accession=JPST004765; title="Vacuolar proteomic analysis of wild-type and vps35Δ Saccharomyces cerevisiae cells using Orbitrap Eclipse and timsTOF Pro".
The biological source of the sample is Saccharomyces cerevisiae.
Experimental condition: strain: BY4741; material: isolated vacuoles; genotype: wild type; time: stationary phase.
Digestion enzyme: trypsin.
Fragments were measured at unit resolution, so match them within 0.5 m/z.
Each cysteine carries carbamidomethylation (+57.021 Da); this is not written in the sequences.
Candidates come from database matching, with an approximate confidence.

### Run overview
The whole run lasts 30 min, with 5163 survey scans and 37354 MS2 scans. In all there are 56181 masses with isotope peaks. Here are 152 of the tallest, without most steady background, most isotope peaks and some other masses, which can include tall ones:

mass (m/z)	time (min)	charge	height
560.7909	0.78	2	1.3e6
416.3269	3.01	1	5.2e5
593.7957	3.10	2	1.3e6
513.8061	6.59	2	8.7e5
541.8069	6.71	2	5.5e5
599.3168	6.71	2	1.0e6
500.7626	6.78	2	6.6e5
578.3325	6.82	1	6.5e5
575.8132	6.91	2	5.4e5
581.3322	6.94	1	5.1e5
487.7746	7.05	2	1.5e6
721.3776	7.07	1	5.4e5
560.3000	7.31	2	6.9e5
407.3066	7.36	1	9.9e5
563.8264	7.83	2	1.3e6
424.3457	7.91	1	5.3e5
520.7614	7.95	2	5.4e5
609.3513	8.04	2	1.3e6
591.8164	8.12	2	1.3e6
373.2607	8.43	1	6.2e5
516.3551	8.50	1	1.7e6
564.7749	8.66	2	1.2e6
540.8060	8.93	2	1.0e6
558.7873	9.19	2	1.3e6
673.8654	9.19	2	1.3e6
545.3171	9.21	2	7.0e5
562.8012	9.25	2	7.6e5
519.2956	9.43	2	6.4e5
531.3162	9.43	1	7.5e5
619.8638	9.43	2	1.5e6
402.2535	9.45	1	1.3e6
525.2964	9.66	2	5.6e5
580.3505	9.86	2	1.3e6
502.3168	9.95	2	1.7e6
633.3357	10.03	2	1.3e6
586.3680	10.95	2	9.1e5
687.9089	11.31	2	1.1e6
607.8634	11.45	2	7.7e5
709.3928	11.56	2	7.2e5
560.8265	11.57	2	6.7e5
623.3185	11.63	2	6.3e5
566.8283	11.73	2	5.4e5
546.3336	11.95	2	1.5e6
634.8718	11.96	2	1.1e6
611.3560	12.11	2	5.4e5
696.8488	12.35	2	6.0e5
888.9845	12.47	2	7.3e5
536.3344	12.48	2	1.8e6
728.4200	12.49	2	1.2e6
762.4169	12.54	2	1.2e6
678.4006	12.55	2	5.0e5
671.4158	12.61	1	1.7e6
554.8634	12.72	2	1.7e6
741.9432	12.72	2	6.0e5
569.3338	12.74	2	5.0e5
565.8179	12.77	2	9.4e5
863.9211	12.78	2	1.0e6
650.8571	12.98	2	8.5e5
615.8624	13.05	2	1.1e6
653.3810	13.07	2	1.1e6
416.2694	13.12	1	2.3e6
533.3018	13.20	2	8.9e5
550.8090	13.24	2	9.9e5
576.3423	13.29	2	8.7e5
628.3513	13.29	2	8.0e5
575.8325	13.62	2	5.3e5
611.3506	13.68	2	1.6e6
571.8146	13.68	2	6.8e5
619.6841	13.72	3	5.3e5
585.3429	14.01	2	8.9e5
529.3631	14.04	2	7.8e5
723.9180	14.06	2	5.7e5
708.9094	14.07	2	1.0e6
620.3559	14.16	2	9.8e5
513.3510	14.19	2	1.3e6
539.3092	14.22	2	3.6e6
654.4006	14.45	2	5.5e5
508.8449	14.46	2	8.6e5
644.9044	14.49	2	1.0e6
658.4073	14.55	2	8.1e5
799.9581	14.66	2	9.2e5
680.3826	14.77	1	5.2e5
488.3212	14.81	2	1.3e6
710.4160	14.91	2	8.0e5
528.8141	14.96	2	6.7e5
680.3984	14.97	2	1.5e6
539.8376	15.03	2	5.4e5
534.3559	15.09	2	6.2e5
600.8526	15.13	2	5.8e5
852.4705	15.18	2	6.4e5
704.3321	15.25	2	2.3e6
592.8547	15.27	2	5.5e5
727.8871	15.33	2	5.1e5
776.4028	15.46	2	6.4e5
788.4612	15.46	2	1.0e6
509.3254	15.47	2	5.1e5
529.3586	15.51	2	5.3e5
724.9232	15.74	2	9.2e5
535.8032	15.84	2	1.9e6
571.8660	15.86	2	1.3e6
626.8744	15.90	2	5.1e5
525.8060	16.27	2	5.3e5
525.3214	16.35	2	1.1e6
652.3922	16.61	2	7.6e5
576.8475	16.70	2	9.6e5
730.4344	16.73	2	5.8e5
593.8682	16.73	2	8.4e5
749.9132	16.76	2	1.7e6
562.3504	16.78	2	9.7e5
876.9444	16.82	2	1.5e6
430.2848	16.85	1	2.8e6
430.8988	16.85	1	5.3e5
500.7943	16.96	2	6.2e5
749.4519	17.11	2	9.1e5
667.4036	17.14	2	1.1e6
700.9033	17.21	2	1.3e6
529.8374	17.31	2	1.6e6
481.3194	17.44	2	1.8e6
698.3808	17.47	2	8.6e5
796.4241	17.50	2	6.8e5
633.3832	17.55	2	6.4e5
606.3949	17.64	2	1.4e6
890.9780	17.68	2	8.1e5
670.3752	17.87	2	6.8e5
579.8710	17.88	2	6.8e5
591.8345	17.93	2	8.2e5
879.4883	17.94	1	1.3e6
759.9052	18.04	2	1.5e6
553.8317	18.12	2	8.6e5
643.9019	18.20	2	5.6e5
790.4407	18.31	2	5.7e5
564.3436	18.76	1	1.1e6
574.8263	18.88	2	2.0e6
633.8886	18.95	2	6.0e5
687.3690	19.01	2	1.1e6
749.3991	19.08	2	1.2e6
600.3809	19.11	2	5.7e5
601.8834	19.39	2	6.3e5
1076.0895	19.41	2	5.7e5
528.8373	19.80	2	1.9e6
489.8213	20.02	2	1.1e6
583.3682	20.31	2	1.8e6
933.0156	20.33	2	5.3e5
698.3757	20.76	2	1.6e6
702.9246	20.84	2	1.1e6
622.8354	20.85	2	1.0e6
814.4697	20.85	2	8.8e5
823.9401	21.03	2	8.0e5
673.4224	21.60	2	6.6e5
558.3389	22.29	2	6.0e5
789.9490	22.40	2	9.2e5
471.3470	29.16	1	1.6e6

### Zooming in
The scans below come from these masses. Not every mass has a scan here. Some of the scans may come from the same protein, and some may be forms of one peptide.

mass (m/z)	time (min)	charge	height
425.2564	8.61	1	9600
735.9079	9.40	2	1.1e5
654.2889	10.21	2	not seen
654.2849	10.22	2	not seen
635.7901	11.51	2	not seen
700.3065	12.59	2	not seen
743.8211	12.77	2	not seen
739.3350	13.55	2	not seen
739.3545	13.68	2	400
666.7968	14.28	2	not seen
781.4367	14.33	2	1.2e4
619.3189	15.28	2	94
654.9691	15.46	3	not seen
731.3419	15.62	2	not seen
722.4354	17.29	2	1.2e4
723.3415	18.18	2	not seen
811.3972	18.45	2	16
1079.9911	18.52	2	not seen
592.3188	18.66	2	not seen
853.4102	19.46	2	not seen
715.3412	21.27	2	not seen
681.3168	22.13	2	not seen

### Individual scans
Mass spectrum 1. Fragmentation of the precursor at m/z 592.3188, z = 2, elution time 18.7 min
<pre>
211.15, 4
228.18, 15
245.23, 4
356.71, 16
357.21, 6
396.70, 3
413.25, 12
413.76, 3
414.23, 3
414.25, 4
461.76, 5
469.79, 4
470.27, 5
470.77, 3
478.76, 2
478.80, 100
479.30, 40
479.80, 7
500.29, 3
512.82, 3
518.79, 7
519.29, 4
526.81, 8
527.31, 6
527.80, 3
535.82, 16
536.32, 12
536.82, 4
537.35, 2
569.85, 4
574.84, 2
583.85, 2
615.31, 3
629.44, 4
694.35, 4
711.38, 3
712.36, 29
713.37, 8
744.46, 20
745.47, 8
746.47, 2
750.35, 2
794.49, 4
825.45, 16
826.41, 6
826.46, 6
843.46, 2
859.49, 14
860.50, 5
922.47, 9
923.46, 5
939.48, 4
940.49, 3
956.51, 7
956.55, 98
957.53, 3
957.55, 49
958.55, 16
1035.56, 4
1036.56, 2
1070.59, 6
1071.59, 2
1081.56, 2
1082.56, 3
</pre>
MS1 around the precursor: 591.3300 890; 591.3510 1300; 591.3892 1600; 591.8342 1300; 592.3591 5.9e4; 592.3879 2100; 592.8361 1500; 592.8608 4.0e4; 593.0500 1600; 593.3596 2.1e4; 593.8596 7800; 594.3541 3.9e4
What each peak is: {"y(2) +IL": 245.23, "y(5) +RID": 629.44, "y(6) +D": 744.46, "y(7) +D": 859.49, "y(8) +P": 956.55, "y(8)++": 478.80, "y(9) +N": 1070.59, "y(9)++": 535.82, "b(2) +IN": 228.18, "b(6)": 711.38, "b(2)-NH3": 211.15, "b(6)-NH3": 694.35, "b(8)-NH3": 922.47, "b(9)-NH3": 1035.56, "b(9)++ or y(9)-H2O++": 526.81, "y(6) iso1": 745.47, "y(7) iso1": 860.50, "b(8)-NH3 iso1": 923.46, "y(8) iso1": 957.53, "b(9)-NH3 iso1": 1036.56, "y(9) iso1": 1071.59}
Interpretation: INPDDRIDIL
Chance of being right: 0.99
Lower-ranked matches: -
Protein: Aconitate hydratase, mitochondrial (ACO1, P19414)

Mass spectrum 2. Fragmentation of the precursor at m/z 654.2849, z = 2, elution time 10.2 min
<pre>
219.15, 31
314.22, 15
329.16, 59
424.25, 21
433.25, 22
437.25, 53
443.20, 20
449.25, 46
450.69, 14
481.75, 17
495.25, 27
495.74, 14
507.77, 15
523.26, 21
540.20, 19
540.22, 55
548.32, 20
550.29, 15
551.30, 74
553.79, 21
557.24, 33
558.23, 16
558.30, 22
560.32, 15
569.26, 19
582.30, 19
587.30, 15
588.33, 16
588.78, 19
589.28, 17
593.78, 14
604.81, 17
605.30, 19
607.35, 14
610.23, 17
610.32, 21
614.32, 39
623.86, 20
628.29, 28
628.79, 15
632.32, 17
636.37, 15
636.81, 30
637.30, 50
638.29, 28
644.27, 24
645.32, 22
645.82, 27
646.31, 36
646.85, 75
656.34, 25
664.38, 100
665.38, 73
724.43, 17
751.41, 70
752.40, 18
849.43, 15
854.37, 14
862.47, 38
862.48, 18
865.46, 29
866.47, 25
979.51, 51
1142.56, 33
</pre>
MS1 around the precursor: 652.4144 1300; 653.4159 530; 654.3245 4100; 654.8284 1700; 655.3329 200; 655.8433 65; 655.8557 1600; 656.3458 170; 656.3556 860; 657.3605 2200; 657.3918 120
What each peak is: {"y(2) +YM[Oxidation]": 329.16, "y(3) +N": 443.20, "y(4) +N": 557.24, "y(5) +S": 644.27, "b(4)": 437.25, "b(5) +N": 551.30, "b(6) +I": 664.38, "b(7) +S": 751.41, "b(8) +N": 865.46, "b(9) +N": 979.51, "b(10) +Y": 1142.56, "y(4)-NH3": 540.22, "y(7)-NH3": 854.37, "a(5)": 523.26, "a(6)": 636.37, "y(4) iso1": 558.23, "b(7) iso1": 752.40}
Interpretation: GHLENISNNYM[Oxidation]
Chance of being right: 0.99
Lower-ranked matches: -
Protein: Aconitate hydratase, mitochondrial (ACO1, P19414)

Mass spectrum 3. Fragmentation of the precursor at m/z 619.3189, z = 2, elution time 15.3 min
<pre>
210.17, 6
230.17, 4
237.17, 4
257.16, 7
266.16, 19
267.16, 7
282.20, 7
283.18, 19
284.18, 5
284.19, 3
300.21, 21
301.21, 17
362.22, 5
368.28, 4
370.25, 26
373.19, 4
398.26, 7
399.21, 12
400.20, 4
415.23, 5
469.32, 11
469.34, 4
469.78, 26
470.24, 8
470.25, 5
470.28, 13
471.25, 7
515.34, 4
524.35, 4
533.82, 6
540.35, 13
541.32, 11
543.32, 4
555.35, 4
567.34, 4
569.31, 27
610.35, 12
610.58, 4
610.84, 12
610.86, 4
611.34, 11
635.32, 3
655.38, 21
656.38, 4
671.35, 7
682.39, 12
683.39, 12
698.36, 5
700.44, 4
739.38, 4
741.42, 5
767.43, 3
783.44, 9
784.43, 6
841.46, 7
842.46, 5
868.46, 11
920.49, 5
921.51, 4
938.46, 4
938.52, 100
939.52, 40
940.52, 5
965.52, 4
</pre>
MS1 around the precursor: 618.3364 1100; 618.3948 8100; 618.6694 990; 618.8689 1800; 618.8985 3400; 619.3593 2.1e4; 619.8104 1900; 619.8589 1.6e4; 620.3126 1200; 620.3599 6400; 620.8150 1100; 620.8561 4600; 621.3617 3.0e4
What each peak is: {"y(2) +TH": 257.16, "y(3) +L": 370.25, "y(4) +V": 469.32, "y(5) +A": 540.35, "y(6) +D": 655.38, "y(7) +W": 841.46, "y(8) +P": 938.52, "y(8)++": 469.78, "b(3) +NGK": 300.21, "b(6) +PWD": 698.36, "b(8) +AV": 868.46, "y(8)-H2O": 920.49, "b(3)-H2O": 282.20, "b(3)-NH3": 283.18, "a(5)": 555.35, "a(7)": 741.42, "precursor-H2O++": 610.35, "y(6) iso1": 656.38, "y(8) iso1": 939.52}
Interpretation: NGKPWDAVLTH
Chance of being right: 0.99
Lower-ranked matches: -
Protein: Aconitate hydratase, mitochondrial (ACO1, P19414)

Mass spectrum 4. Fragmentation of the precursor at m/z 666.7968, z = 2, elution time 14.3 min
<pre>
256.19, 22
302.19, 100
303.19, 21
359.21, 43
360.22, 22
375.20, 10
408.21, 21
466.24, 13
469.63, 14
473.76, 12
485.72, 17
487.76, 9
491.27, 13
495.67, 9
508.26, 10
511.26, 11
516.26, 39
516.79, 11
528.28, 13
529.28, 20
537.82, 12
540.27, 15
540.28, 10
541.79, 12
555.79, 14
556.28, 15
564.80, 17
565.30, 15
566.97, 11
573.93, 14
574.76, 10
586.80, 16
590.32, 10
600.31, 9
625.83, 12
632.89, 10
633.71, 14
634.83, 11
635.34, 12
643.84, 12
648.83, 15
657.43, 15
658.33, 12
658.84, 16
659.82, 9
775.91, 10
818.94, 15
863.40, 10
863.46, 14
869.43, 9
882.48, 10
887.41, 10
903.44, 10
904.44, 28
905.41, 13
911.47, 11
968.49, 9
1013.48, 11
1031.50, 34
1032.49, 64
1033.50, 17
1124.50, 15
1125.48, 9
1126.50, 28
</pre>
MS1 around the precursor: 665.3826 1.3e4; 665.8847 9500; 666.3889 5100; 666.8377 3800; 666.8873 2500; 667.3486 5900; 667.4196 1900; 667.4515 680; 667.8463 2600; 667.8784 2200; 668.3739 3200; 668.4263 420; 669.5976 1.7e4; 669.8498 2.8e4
What each peak is: {"y(2) +PW": 302.19, "y(3) +G": 359.21, "b(5)": 556.28, "b(8) +ISM[Oxidation]": 903.44, "b(10) +AG": 1031.50, "b(10)++": 516.26, "b(10)-H2O": 1013.48, "a(5)": 528.28}
Interpretation: TTTDHISM[Oxidation]AGPW
Chance of being right: 0.99
Lower-ranked matches: -
Protein: Aconitate hydratase, mitochondrial (ACO1, P19414)

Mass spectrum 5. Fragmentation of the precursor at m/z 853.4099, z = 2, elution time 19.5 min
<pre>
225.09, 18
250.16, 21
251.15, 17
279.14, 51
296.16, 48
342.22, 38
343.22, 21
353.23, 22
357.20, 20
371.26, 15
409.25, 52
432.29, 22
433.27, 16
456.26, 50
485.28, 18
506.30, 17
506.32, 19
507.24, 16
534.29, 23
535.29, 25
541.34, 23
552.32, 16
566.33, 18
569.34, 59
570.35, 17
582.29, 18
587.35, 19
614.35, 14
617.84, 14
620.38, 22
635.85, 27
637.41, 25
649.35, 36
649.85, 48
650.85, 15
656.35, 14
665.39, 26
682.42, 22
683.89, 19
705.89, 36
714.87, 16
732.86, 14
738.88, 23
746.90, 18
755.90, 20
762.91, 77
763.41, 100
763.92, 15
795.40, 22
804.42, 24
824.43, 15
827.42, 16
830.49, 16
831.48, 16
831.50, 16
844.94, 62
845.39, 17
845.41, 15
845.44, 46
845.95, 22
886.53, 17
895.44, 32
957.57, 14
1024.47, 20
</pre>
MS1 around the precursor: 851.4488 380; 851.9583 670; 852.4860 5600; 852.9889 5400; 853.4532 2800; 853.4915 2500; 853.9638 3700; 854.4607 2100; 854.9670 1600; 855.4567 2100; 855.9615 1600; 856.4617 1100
What each peak is: {"y(2) +NY": 296.16, "y(3) +I": 409.25, "y(7)": 895.44, "y(8) +E": 1024.47, "y(12)++": 746.90, "b(3) +VNQ": 342.22, "b(4) +N": 456.26, "b(5) +L": 569.34, "b(6) +L": 682.42, "b(11)++": 649.35, "b(12)++ +I": 705.89, "b(13)++ +N": 762.91, "y(2)-NH3": 279.14, "b(5)-NH3": 552.32, "b(6)-NH3": 665.39, "a(5)": 541.34, "b(5) iso1": 570.35}
Interpretation: VNQNLLEDHSFINY
Chance of being right: 0.99
Lower-ranked matches: -
Protein: Aconitate hydratase, mitochondrial (ACO1, P19414)

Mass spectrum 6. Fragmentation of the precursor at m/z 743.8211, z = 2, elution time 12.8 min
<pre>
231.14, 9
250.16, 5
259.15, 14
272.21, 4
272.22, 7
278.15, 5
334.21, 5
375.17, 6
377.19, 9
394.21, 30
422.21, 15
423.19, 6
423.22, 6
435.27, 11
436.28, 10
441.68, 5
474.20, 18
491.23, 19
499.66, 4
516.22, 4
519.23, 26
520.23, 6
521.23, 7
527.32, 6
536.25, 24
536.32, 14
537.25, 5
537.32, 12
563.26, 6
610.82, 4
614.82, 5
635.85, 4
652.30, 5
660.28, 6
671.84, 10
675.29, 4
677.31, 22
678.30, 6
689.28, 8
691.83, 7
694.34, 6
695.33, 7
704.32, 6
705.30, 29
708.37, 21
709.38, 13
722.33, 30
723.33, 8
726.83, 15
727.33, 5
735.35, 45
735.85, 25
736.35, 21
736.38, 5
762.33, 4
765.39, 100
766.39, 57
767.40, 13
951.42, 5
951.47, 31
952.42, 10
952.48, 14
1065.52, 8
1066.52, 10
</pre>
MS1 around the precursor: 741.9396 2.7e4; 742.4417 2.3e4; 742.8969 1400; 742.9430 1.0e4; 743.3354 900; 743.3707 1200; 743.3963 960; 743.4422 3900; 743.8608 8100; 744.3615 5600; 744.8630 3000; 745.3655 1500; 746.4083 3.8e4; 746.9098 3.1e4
What each peak is: {"y(2) +PR": 272.22, "y(3) +Y": 435.27, "y(6) +GDT": 708.37, "y(7) +G": 765.39, "y(8) +W": 951.47, "y(9) +N": 1065.52, "y(10)++ +Y": 614.82, "y(11)++ +N": 671.84, "b(3) +SGN": 259.15, "b(4) +Y": 422.21, "b(6) +NW": 722.33, "b(5)-NH3": 519.23, "b(6)-H2O": 704.32, "b(6)-NH3": 705.30, "b(7)-NH3": 762.33, "a(3)": 231.14, "a(4)": 394.21, "a(6)": 694.34, "b(5) or y(4)": 536.25, "b(5)-NH3 iso1": 520.23, "y(6) iso1": 709.38, "b(6) iso1": 723.33, "y(7) iso1": 766.39, "y(8) iso1": 952.42}
Interpretation: SGNYNWGGDTYPR
Chance of being right: 0.99
Lower-ranked matches: -
Protein: Ribonuclease T2-like (RNY1, Q02933)

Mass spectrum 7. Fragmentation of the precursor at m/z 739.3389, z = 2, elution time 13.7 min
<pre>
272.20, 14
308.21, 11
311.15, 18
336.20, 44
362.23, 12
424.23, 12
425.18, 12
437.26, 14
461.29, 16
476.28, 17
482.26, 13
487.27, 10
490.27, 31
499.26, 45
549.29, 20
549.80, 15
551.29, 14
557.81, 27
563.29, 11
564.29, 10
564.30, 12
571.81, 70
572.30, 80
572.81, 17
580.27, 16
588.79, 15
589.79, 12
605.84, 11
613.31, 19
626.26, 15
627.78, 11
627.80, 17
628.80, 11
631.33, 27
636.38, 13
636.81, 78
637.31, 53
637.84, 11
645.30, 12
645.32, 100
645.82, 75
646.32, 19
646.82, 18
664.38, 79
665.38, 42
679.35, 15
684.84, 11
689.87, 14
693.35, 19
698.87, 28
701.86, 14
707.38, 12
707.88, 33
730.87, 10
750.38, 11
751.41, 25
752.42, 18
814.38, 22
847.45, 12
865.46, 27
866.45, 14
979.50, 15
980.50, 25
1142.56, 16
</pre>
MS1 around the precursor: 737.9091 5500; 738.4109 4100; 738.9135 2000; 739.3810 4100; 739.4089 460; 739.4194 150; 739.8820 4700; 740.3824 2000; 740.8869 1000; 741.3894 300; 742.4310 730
Against scan 2, this peptide measures about 170.11 Da heavier. The peaks in common include scan 2's b(4), b(5), b(6), b(7), b(8), b(9) and b(10). Shifted by that mass: that scan's y(2) to 499.26 (y(4) here), y(3) to 613.31 (y(5) here), y(5) to 814.38 (y(7) here).
What each peak is: {"y(3) +M[Oxidation]IG": 336.20, "y(4) +Y": 499.26, "y(5) +N": 613.31, "y(7) +SN": 814.38, "b(3) +GHL": 308.21, "b(4) +E": 437.26, "b(5) +N": 551.29, "b(6) +I": 664.38, "b(7) +S": 751.41, "b(8) +N": 865.46, "b(9) +N": 979.50, "b(9)++": 490.27, "b(10) +Y": 1142.56, "b(10)++": 571.81, "b(11)++ +M[Oxidation]": 645.32, "b(8)-H2O": 847.45, "b(6) iso1": 665.38, "b(8) iso1": 866.45}
Interpretation: GHLENISNNYM[Oxidation]IG
Chance of being right: 0.99
Lower-ranked matches: -
Protein: Aconitate hydratase, mitochondrial (ACO1, P19414)

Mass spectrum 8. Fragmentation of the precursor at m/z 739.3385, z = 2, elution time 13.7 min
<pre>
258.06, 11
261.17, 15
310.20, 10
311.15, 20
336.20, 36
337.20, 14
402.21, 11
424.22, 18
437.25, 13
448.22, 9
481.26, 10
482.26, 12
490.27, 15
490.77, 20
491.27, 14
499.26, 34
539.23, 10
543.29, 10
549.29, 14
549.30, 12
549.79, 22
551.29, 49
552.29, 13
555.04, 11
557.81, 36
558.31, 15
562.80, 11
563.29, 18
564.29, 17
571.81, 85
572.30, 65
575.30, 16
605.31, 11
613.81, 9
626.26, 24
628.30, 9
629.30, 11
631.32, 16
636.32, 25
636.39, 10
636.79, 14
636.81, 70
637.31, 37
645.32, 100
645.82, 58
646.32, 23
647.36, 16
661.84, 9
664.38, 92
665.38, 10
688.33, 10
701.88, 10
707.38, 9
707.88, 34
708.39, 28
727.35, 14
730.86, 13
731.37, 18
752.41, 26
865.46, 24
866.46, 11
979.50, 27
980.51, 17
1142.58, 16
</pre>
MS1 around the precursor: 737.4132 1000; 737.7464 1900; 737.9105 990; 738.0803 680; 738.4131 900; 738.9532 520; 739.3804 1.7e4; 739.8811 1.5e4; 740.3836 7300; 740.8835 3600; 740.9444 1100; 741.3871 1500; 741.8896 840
Same precursor as scan 7 and at about the same time. Recurring here: that scan's b(6), b(8), b(9), b(10), b(10)++, b(11)++, y(3) and y(4).
What each peak is: {"y(3) +M[Oxidation]IG": 336.20, "y(4) +Y": 499.26, "y(6) +NN": 727.35, "b(4)": 437.25, "b(5) +N": 551.29, "b(6) +I": 664.38, "b(8) +SN": 865.46, "b(9) +N": 979.50, "b(10) +Y": 1142.58, "b(10)++": 571.81, "b(11)++ +M[Oxidation]": 645.32, "y(4)-H2O": 481.26, "b(12)++ or y(12)-H2O++": 701.88, "b(5) iso1": 552.29, "b(6) iso1": 665.38, "b(8) iso1": 866.46, "b(9) iso1": 980.51}
Interpretation: GHLENISNNYM[Oxidation]IG
Chance of being right: 0.99
Lower-ranked matches: -
Protein: Aconitate hydratase, mitochondrial (ACO1, P19414)

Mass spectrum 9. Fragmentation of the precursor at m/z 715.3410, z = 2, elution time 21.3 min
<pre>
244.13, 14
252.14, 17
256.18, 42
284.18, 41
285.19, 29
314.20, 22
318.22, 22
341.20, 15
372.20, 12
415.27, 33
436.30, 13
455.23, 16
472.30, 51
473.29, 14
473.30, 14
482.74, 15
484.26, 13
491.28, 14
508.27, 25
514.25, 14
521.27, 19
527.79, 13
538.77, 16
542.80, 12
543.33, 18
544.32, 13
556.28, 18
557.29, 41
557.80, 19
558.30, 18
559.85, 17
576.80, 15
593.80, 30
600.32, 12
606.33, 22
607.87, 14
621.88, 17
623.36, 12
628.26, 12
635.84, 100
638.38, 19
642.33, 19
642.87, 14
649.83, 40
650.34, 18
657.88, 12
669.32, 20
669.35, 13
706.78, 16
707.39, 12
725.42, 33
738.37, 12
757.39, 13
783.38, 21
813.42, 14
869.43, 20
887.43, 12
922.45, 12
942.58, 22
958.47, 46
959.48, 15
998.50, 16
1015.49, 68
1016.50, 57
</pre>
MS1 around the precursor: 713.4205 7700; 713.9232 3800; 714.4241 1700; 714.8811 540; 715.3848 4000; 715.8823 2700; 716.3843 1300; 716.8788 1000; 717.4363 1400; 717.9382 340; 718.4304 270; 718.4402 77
What each peak is: {"y(2) +WL": 318.22, "y(3) +P": 415.27, "y(4) +G": 472.30, "y(5) +A": 543.33, "b(5)": 556.28, "b(6) +I": 669.32, "b(8) +SM": 887.43, "b(9) +A": 958.47, "b(10) +G": 1015.49, "b(12)++ +PW": 649.83, "b(7)-H2O": 738.37, "b(8)-H2O": 869.43, "y(4) iso1": 473.29, "b(9) iso1": 959.48}
Interpretation: TTTDHISMAGPWL
Chance of being right: 0.99
Lower-ranked matches: -
Protein: Aconitate hydratase, mitochondrial (ACO1, P19414)

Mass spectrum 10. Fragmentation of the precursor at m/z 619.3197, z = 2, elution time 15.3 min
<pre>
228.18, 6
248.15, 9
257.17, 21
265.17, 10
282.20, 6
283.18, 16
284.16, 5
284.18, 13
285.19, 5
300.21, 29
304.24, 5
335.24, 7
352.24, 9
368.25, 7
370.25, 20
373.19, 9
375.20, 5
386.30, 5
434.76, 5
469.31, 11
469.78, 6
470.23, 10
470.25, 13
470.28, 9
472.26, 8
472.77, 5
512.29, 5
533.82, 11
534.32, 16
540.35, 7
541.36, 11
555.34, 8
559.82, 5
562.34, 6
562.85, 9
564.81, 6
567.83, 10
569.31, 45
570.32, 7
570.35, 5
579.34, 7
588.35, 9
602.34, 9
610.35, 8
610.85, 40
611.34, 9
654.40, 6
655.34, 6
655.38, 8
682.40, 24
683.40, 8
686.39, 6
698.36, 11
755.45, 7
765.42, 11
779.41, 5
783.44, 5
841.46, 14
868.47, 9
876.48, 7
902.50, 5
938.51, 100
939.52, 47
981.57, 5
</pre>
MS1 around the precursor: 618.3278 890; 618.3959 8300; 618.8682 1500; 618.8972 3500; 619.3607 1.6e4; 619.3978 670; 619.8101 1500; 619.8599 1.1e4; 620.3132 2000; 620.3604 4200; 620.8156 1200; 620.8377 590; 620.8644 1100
Same precursor as scan 3 and at about the same time. The peaks in common include scan 3's y(2), y(3), y(4), y(5), y(6), y(7), y(8) and y(8)++.
What each peak is: {"y(2) +TH": 257.17, "y(3) +L": 370.25, "y(4) +V": 469.31, "y(5) +A": 540.35, "y(6) +D": 655.38, "y(7) +W": 841.46, "y(8) +P": 938.51, "y(8)++": 469.78, "y(9)++ +K": 533.82, "y(10)++ +G": 562.34, "b(3) +NGK": 300.21, "b(6) +PWD": 698.36, "b(8) +AV": 868.47, "b(9) +L": 981.57, "y(3)-H2O": 352.24, "b(3)-H2O": 282.20, "b(3)-NH3": 283.18, "a(5)": 555.34, "precursor-H2O++": 610.35, "y(8) iso1": 939.52}
Interpretation: NGKPWDAVLTH
Chance of being right: 0.99
Lower-ranked matches: -
Protein: Aconitate hydratase, mitochondrial (ACO1, P19414)

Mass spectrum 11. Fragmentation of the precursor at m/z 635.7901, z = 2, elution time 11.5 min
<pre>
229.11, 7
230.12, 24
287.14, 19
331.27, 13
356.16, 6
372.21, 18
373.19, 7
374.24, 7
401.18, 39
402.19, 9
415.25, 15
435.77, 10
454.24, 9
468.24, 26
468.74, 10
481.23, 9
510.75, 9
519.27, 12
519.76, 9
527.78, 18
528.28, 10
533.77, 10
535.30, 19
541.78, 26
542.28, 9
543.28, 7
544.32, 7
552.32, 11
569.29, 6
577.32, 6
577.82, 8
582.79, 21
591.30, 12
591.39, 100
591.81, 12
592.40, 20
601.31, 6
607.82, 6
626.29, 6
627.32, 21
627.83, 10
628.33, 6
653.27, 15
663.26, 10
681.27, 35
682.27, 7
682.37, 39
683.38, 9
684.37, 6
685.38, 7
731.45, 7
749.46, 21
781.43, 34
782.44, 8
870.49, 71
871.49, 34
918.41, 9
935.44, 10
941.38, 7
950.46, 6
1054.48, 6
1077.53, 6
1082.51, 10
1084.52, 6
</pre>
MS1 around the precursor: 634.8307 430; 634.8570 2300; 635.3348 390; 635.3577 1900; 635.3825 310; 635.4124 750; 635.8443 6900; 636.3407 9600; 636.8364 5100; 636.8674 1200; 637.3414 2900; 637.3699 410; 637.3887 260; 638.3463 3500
What each peak is: {"y(5)": 544.32, "y(8) +PQT": 870.49, "y(8)++": 435.77, "b(2) +ND": 230.12, "b(3) +G": 287.14, "b(4) +N": 401.18, "b(6) +PQ": 626.29, "b(9) +THA": 935.44, "b(10) +F": 1082.51, "b(11)++ +V": 591.39, "b(5)-NH3": 481.23, "b(9)-NH3": 918.41, "a(10)": 1054.48, "b(4) iso1": 402.19, "y(8) iso1": 871.49}
Interpretation: NDGNPQTHAFVA
Chance of being right: 0.99
Lower-ranked matches: -
Protein: Aconitate hydratase, mitochondrial (ACO1, P19414)

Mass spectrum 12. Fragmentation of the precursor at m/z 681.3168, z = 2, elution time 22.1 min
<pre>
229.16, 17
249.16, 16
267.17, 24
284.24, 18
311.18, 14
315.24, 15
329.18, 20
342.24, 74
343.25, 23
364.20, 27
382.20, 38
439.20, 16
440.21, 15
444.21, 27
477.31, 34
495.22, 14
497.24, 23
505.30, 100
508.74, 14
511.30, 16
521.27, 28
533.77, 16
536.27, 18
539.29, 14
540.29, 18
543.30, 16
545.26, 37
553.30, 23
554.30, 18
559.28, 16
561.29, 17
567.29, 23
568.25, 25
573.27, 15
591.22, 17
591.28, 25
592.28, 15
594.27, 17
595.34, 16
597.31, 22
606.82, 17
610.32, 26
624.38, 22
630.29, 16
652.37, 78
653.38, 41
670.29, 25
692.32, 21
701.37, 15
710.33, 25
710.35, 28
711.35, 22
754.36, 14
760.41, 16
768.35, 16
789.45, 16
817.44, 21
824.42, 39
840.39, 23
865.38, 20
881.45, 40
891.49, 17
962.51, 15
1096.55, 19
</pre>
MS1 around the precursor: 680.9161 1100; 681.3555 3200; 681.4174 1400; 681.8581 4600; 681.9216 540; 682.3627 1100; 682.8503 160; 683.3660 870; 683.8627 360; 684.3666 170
What each peak is: {"y(2) +TF": 267.17, "y(3) +D": 382.20, "y(7)": 710.35, "b(3) +IVE": 342.24, "b(4) +Y": 505.30, "b(5) +F": 652.37, "b(7) +GD": 824.42, "b(8) +G": 881.45, "y(2)-H2O": 249.16, "y(3)-H2O": 364.20, "b(9)-H2O": 962.51, "a(4)": 477.31, "a(5)": 624.38}
Interpretation: IVEYFGDGVDTF
Chance of being right: 0.99
Lower-ranked matches: -
Protein: Aconitate hydratase, mitochondrial (ACO1, P19414)

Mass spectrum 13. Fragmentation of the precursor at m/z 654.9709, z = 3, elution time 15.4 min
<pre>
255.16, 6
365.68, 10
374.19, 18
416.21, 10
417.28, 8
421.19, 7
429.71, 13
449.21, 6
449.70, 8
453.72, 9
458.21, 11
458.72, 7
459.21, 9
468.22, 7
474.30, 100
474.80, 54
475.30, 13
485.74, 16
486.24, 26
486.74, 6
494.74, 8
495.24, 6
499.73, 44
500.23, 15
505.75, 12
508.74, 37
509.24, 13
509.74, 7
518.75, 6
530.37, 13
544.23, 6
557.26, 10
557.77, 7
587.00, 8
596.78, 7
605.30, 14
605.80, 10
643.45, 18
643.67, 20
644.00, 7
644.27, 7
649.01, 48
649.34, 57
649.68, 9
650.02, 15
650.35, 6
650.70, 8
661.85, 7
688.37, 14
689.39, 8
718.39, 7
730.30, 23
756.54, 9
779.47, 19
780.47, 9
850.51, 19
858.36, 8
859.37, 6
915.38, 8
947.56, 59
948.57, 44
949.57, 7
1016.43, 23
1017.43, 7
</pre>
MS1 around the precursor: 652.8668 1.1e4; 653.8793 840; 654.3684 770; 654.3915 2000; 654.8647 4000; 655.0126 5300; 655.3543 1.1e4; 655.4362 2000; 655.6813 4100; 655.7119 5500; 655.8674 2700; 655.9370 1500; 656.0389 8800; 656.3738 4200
What each peak is: {"y(6)": 779.47, "y(7) +A": 850.51, "y(8) +P": 947.56, "y(8)++": 474.30, "b(6)": 730.30, "b(6)++": 365.68, "b(7) +Q": 858.36, "b(7)++": 429.71, "b(8) +G": 915.38, "b(8)++": 458.21, "b(9) +T": 1016.43, "b(9)++": 508.74, "b(10)++ +P": 557.26, "b(8)-H2O++": 449.21, "b(9)-H2O++": 499.73, "a(4)": 468.22, "precursor-H2O+++": 649.34, "y(6) iso1": 780.47, "y(8) iso1": 948.57, "b(9) iso1": 1017.43}
Interpretation: N[Deamidated]GHWM[Oxidation]SQGTPANYELIK
Chance of being right: 0.85
Lower-ranked matches: -
Protein: Ribonuclease T2-like (RNY1, Q02933)

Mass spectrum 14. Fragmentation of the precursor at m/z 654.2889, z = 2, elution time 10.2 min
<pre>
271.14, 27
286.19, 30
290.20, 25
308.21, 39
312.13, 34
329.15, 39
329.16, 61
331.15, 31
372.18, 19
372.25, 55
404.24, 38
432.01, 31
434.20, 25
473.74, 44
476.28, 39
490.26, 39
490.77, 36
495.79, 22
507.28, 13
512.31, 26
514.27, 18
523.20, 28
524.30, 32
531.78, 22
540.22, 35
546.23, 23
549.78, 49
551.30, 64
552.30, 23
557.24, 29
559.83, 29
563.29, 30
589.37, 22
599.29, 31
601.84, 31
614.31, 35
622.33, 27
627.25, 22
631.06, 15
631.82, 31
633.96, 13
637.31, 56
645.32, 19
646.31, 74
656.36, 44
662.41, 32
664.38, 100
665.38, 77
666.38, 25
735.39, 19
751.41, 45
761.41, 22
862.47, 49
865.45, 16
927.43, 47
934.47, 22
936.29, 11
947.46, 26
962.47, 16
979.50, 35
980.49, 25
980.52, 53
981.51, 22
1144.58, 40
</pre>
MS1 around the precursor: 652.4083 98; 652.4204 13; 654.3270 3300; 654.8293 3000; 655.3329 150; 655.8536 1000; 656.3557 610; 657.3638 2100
Same precursor as scan 2 and at about the same time. Recurring here: that scan's b(5), b(6), b(7), b(8), b(9), y(2) and y(4).
What each peak is: {"y(2) +YM[Oxidation]": 329.16, "y(4) +NN": 557.24, "b(3) +GHL": 308.21, "b(5) +EN": 551.30, "b(6) +I": 664.38, "b(7) +S": 751.41, "b(8) +N": 865.45, "b(9) +N": 979.50, "y(5)-NH3": 627.25, "b(3)-H2O": 290.20, "b(9)-NH3": 962.47, "precursor-H2O++": 645.32, "b(5) iso1": 552.30, "b(9) iso1": 980.49}
Interpretation: GHLENISNNYM[Oxidation]
Chance of being right: 0.99
Lower-ranked matches: -
Protein: Aconitate hydratase, mitochondrial (ACO1, P19414)

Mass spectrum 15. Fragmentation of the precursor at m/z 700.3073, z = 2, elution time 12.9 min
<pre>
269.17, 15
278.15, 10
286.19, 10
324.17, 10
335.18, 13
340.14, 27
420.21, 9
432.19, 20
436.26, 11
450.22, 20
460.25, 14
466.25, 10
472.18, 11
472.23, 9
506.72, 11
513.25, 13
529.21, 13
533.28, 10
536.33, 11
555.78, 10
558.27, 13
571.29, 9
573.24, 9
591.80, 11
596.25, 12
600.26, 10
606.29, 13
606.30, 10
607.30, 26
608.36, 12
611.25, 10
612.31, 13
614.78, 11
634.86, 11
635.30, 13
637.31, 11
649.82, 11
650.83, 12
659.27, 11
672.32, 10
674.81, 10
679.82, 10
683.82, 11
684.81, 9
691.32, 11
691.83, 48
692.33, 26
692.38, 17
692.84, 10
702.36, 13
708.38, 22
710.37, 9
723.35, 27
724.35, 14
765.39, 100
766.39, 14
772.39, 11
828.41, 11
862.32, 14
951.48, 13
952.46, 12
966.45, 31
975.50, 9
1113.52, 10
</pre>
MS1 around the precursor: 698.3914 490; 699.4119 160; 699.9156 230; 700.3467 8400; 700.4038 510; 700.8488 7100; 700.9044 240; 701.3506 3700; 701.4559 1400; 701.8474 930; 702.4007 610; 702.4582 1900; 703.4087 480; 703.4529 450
Compared with scan 6, the neutral mass is about 87.03 Da lighter. The peaks in common include scan 6's y(6), y(7), y(8) and y(10)++. Shifted by that mass: that scan's b(4) to 335.18 (b(3) here), b(6) to 635.30 (b(5) here).
What each peak is: {"y(4)": 536.33, "y(6) +GD": 708.38, "y(7) +G": 765.39, "y(8) +W": 951.48, "y(9)++ +N": 533.28, "y(10)++ +Y": 614.78, "b(3) +GNY": 335.18, "b(5) +NW": 635.30, "b(6) +G": 692.33, "b(4)-NH3": 432.19, "a(5)": 607.30, "y(7) iso1": 766.39}
Interpretation: GNYNWGGDTYPR
Chance of being right: 0.99
Lower-ranked matches: -
Protein: Ribonuclease T2-like (RNY1, Q02933)

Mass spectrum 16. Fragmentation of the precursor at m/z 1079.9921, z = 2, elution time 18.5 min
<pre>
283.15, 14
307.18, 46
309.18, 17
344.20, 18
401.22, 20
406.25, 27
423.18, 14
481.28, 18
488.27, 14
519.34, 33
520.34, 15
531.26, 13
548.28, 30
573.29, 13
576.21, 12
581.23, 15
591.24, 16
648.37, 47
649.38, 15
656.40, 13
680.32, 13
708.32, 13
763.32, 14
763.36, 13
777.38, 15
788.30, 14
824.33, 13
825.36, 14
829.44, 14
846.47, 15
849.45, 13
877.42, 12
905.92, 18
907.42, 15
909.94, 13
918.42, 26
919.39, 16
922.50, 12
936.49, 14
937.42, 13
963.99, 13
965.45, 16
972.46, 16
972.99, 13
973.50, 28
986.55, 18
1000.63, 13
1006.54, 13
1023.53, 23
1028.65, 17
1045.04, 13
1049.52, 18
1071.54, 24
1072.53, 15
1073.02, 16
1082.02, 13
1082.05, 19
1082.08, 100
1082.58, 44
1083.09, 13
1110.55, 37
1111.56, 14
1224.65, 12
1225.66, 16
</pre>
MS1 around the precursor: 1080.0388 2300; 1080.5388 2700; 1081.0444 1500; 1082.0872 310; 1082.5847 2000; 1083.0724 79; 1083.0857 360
What each peak is: {"y(2) +CK": 307.18, "y(3) +V": 406.25, "y(4) +L": 519.34, "y(5) +E": 648.37, "y(7) +SN": 849.45, "y(9) +SS": 1023.53, "y(10) +S": 1110.55, "y(17)++": 972.46, "b(3) +TNQ": 344.20, "b(4) +G": 401.22, "b(5) +F": 548.28, "b(6) +C": 708.32, "b(9) +DII": 1049.52, "b(5)-NH3": 531.26, "a(6)": 680.32, "b(8)-H2O or y(8)-H2O": 918.42, "y(8) or b(8)": 936.49, "y(4) iso1": 520.34, "y(5) iso1": 649.38, "y(10) iso1": 1111.56}
Interpretation: TNQGFCDIISSSSNELVCK
Chance of being right: 0.99
Lower-ranked matches: -
Protein: Ribonuclease T2-like (RNY1, Q02933)

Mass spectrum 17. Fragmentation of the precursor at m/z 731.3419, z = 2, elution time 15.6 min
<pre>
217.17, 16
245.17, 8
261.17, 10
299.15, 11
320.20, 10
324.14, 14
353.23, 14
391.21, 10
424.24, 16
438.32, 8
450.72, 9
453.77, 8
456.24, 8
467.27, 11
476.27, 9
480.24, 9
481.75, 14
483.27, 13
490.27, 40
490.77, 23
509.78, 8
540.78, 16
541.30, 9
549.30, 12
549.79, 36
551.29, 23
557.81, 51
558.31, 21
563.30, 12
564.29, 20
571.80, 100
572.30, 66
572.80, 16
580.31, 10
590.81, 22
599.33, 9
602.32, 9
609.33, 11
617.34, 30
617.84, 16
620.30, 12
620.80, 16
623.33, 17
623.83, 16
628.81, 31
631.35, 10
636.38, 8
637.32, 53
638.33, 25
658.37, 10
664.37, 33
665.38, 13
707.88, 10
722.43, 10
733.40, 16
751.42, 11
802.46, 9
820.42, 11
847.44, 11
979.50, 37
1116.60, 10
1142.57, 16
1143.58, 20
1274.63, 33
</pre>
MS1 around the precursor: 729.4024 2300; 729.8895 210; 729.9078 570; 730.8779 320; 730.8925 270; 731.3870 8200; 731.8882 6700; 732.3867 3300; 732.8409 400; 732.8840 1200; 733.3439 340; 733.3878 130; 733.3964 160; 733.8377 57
Compared with scan 8, this peptide measures about 15.99 Da lighter. Shared peaks include scan 8's b(5), b(6), b(9), b(10) and b(10)++. Moved by the same mass, divided by the ion's charge: that scan's b(11)++ to 637.32, y(3) to 320.20, y(4) to 483.27.
What each peak is: {"y(3) +MIG": 320.20, "y(4) +Y": 483.27, "b(5)": 551.29, "b(6) +I": 664.37, "b(7) +S": 751.42, "b(9) +NN": 979.50, "b(9)++": 490.27, "b(10) +Y": 1142.57, "b(10)++": 571.80, "b(11)++ +M": 637.32, "y(5)-NH3": 580.31, "b(7)-H2O": 733.40, "b(8)-H2O": 847.44, "precursor-H2O++": 722.43, "b(6) iso1": 665.38}
Interpretation: GHLENISNNYMIG
Chance of being right: 0.99
Lower-ranked matches: -
Protein: Aconitate hydratase, mitochondrial (ACO1, P19414)

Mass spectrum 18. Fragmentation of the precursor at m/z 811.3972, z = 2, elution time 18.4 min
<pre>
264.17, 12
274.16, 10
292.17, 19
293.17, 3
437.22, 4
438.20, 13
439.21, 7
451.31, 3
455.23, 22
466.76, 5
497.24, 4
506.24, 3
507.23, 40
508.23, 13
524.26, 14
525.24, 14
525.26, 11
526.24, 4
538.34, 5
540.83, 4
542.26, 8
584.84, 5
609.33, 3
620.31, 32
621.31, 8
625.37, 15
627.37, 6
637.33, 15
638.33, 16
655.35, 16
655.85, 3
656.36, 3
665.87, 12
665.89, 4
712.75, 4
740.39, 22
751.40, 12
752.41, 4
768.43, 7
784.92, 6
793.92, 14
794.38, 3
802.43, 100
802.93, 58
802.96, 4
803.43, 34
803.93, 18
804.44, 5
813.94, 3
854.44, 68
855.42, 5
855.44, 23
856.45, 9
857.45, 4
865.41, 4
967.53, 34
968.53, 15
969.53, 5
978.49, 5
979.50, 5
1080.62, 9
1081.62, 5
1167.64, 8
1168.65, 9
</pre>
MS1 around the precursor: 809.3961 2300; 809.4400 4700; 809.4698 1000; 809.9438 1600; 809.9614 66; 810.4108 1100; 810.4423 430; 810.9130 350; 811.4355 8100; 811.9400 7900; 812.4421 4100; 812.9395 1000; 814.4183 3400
What each peak is: {"y(3) +YLR": 451.31, "y(4) +S": 538.34, "y(5) +S": 625.37, "y(6) +D": 740.39, "y(7) +N": 854.44, "y(8) +I": 967.53, "y(9) +L": 1080.62, "y(9)++": 540.83, "y(10) +S": 1167.64, "y(11)++ +Y": 665.87, "b(2) +QY": 292.17, "b(3) +Y": 455.23, "b(4) +S": 542.26, "b(5) +L": 655.35, "b(6) +I": 768.43, "b(2)-H2O": 274.16, "b(3)-H2O": 437.22, "b(3)-NH3": 438.20, "b(4)-H2O": 524.26, "b(4)-NH3": 525.24, "b(5)-H2O": 637.33, "b(5)-NH3": 638.33, "b(6)-NH3": 751.40, "b(7)-NH3": 865.41, "a(2)": 264.17, "a(5)": 627.37, "precursor-H2O++": 802.43, "b(6)-NH3 iso1": 752.41, "y(7) iso1": 855.42, "y(8) iso1": 968.53, "y(9) iso1": 1081.62}
Interpretation: QYYSLINDSSYLR
Chance of being right: 0.99
Lower-ranked matches: -
Protein: Vacuolar basic amino acid transporter 1 (VBA1, Q04301)

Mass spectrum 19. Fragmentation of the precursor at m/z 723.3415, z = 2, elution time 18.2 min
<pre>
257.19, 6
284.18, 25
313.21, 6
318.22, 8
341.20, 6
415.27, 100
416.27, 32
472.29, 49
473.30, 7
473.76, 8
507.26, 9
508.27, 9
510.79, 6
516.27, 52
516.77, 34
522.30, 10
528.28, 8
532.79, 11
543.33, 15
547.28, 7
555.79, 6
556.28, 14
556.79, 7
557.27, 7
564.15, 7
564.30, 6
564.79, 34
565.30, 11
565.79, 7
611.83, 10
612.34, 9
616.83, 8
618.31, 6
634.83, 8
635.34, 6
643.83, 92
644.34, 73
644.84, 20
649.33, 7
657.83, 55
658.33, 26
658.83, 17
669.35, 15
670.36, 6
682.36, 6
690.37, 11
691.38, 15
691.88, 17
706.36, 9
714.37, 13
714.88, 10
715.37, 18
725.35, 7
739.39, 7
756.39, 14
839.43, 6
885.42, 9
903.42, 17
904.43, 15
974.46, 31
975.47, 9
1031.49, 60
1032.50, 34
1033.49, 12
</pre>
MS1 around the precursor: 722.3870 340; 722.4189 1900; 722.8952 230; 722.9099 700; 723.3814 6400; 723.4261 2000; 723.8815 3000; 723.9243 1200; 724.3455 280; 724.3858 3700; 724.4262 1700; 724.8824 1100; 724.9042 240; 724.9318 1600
Compared with scan 9, the neutral mass is about 16.00 Da heavier. The peaks in common include scan 9's b(5), b(6), y(2), y(3), y(4) and y(5). Shifted by that mass, divided by the ion's charge: that scan's b(8) to 903.42, b(9) to 974.46, b(10) to 1031.49, b(12)++ to 657.83.
What each peak is: {"y(2) +WL": 318.22, "y(3) +P": 415.27, "y(4) +G": 472.29, "y(5) +A": 543.33, "y(6) +M[Oxidation]": 690.37, "b(5)": 556.28, "b(6) +I": 669.35, "b(7) +S": 756.39, "b(8) +M[Oxidation]": 903.42, "b(9) +A": 974.46, "b(10) +G": 1031.49, "b(10)++": 516.27, "b(11)++ +P": 564.79, "b(12)++ +W": 657.83, "b(7)-NH3": 739.39, "b(8)-H2O": 885.42, "a(5)": 528.28, "precursor-H2O++": 714.37, "y(3) iso1": 416.27, "y(4) iso1": 473.30, "b(6) iso1": 670.36, "b(9) iso1": 975.47, "b(10) iso1": 1032.50}
Interpretation: TTTDHISM[Oxidation]AGPWL
Chance of being right: 0.99
Lower-ranked matches: -
Protein: Aconitate hydratase, mitochondrial (ACO1, P19414)

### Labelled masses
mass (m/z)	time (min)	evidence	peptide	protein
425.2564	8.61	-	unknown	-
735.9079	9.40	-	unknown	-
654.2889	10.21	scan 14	GHLENISNNYM[Oxidation]	ACO1
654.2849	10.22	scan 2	GHLENISNNYM[Oxidation]	ACO1
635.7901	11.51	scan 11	NDGNPQTHAFVA	ACO1
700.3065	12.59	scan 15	GNYNWGGDTYPR	RNY1
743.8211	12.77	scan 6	SGNYNWGGDTYPR	RNY1
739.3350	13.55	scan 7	GHLENISNNYM[Oxidation]IG	ACO1
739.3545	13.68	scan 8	GHLENISNNYM[Oxidation]IG	ACO1
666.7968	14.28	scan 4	TTTDHISM[Oxidation]AGPW	ACO1
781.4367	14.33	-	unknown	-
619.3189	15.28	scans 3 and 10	NGKPWDAVLTH	ACO1
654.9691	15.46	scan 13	N[Deamidated]GHWM[Oxidation]SQGTPANYELIK	RNY1
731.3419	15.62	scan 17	GHLENISNNYMIG	ACO1
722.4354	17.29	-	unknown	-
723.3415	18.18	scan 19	TTTDHISM[Oxidation]AGPWL	ACO1
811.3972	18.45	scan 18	QYYSLINDSSYLR	VBA1
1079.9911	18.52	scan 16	TNQGFCDIISSSSNELVCK	RNY1
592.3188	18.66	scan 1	INPDDRIDIL	ACO1
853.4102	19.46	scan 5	VNQNLLEDHSFINY	ACO1
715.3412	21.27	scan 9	TTTDHISMAGPWL	ACO1
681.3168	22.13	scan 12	IVEYFGDGVDTF	ACO1

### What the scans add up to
- Scans 1, 2, 3, 4, 5, 7, 8, 9, 10, 11, 12, 14, 17 and 19: 9 peptides of Aconitate hydratase, mitochondrial (ACO1, P19414). These scans cover residues 28-41, 260-271, 477-488, 589-601, 605-617, 715-724 and 743-753 of its 778 residues.
- Scans 6, 13, 15 and 16: 4 peptides of Ribonuclease T2-like (RNY1, Q02933). These scans cover residues 325-341, 351-369 and 394-406 of its 434 residues.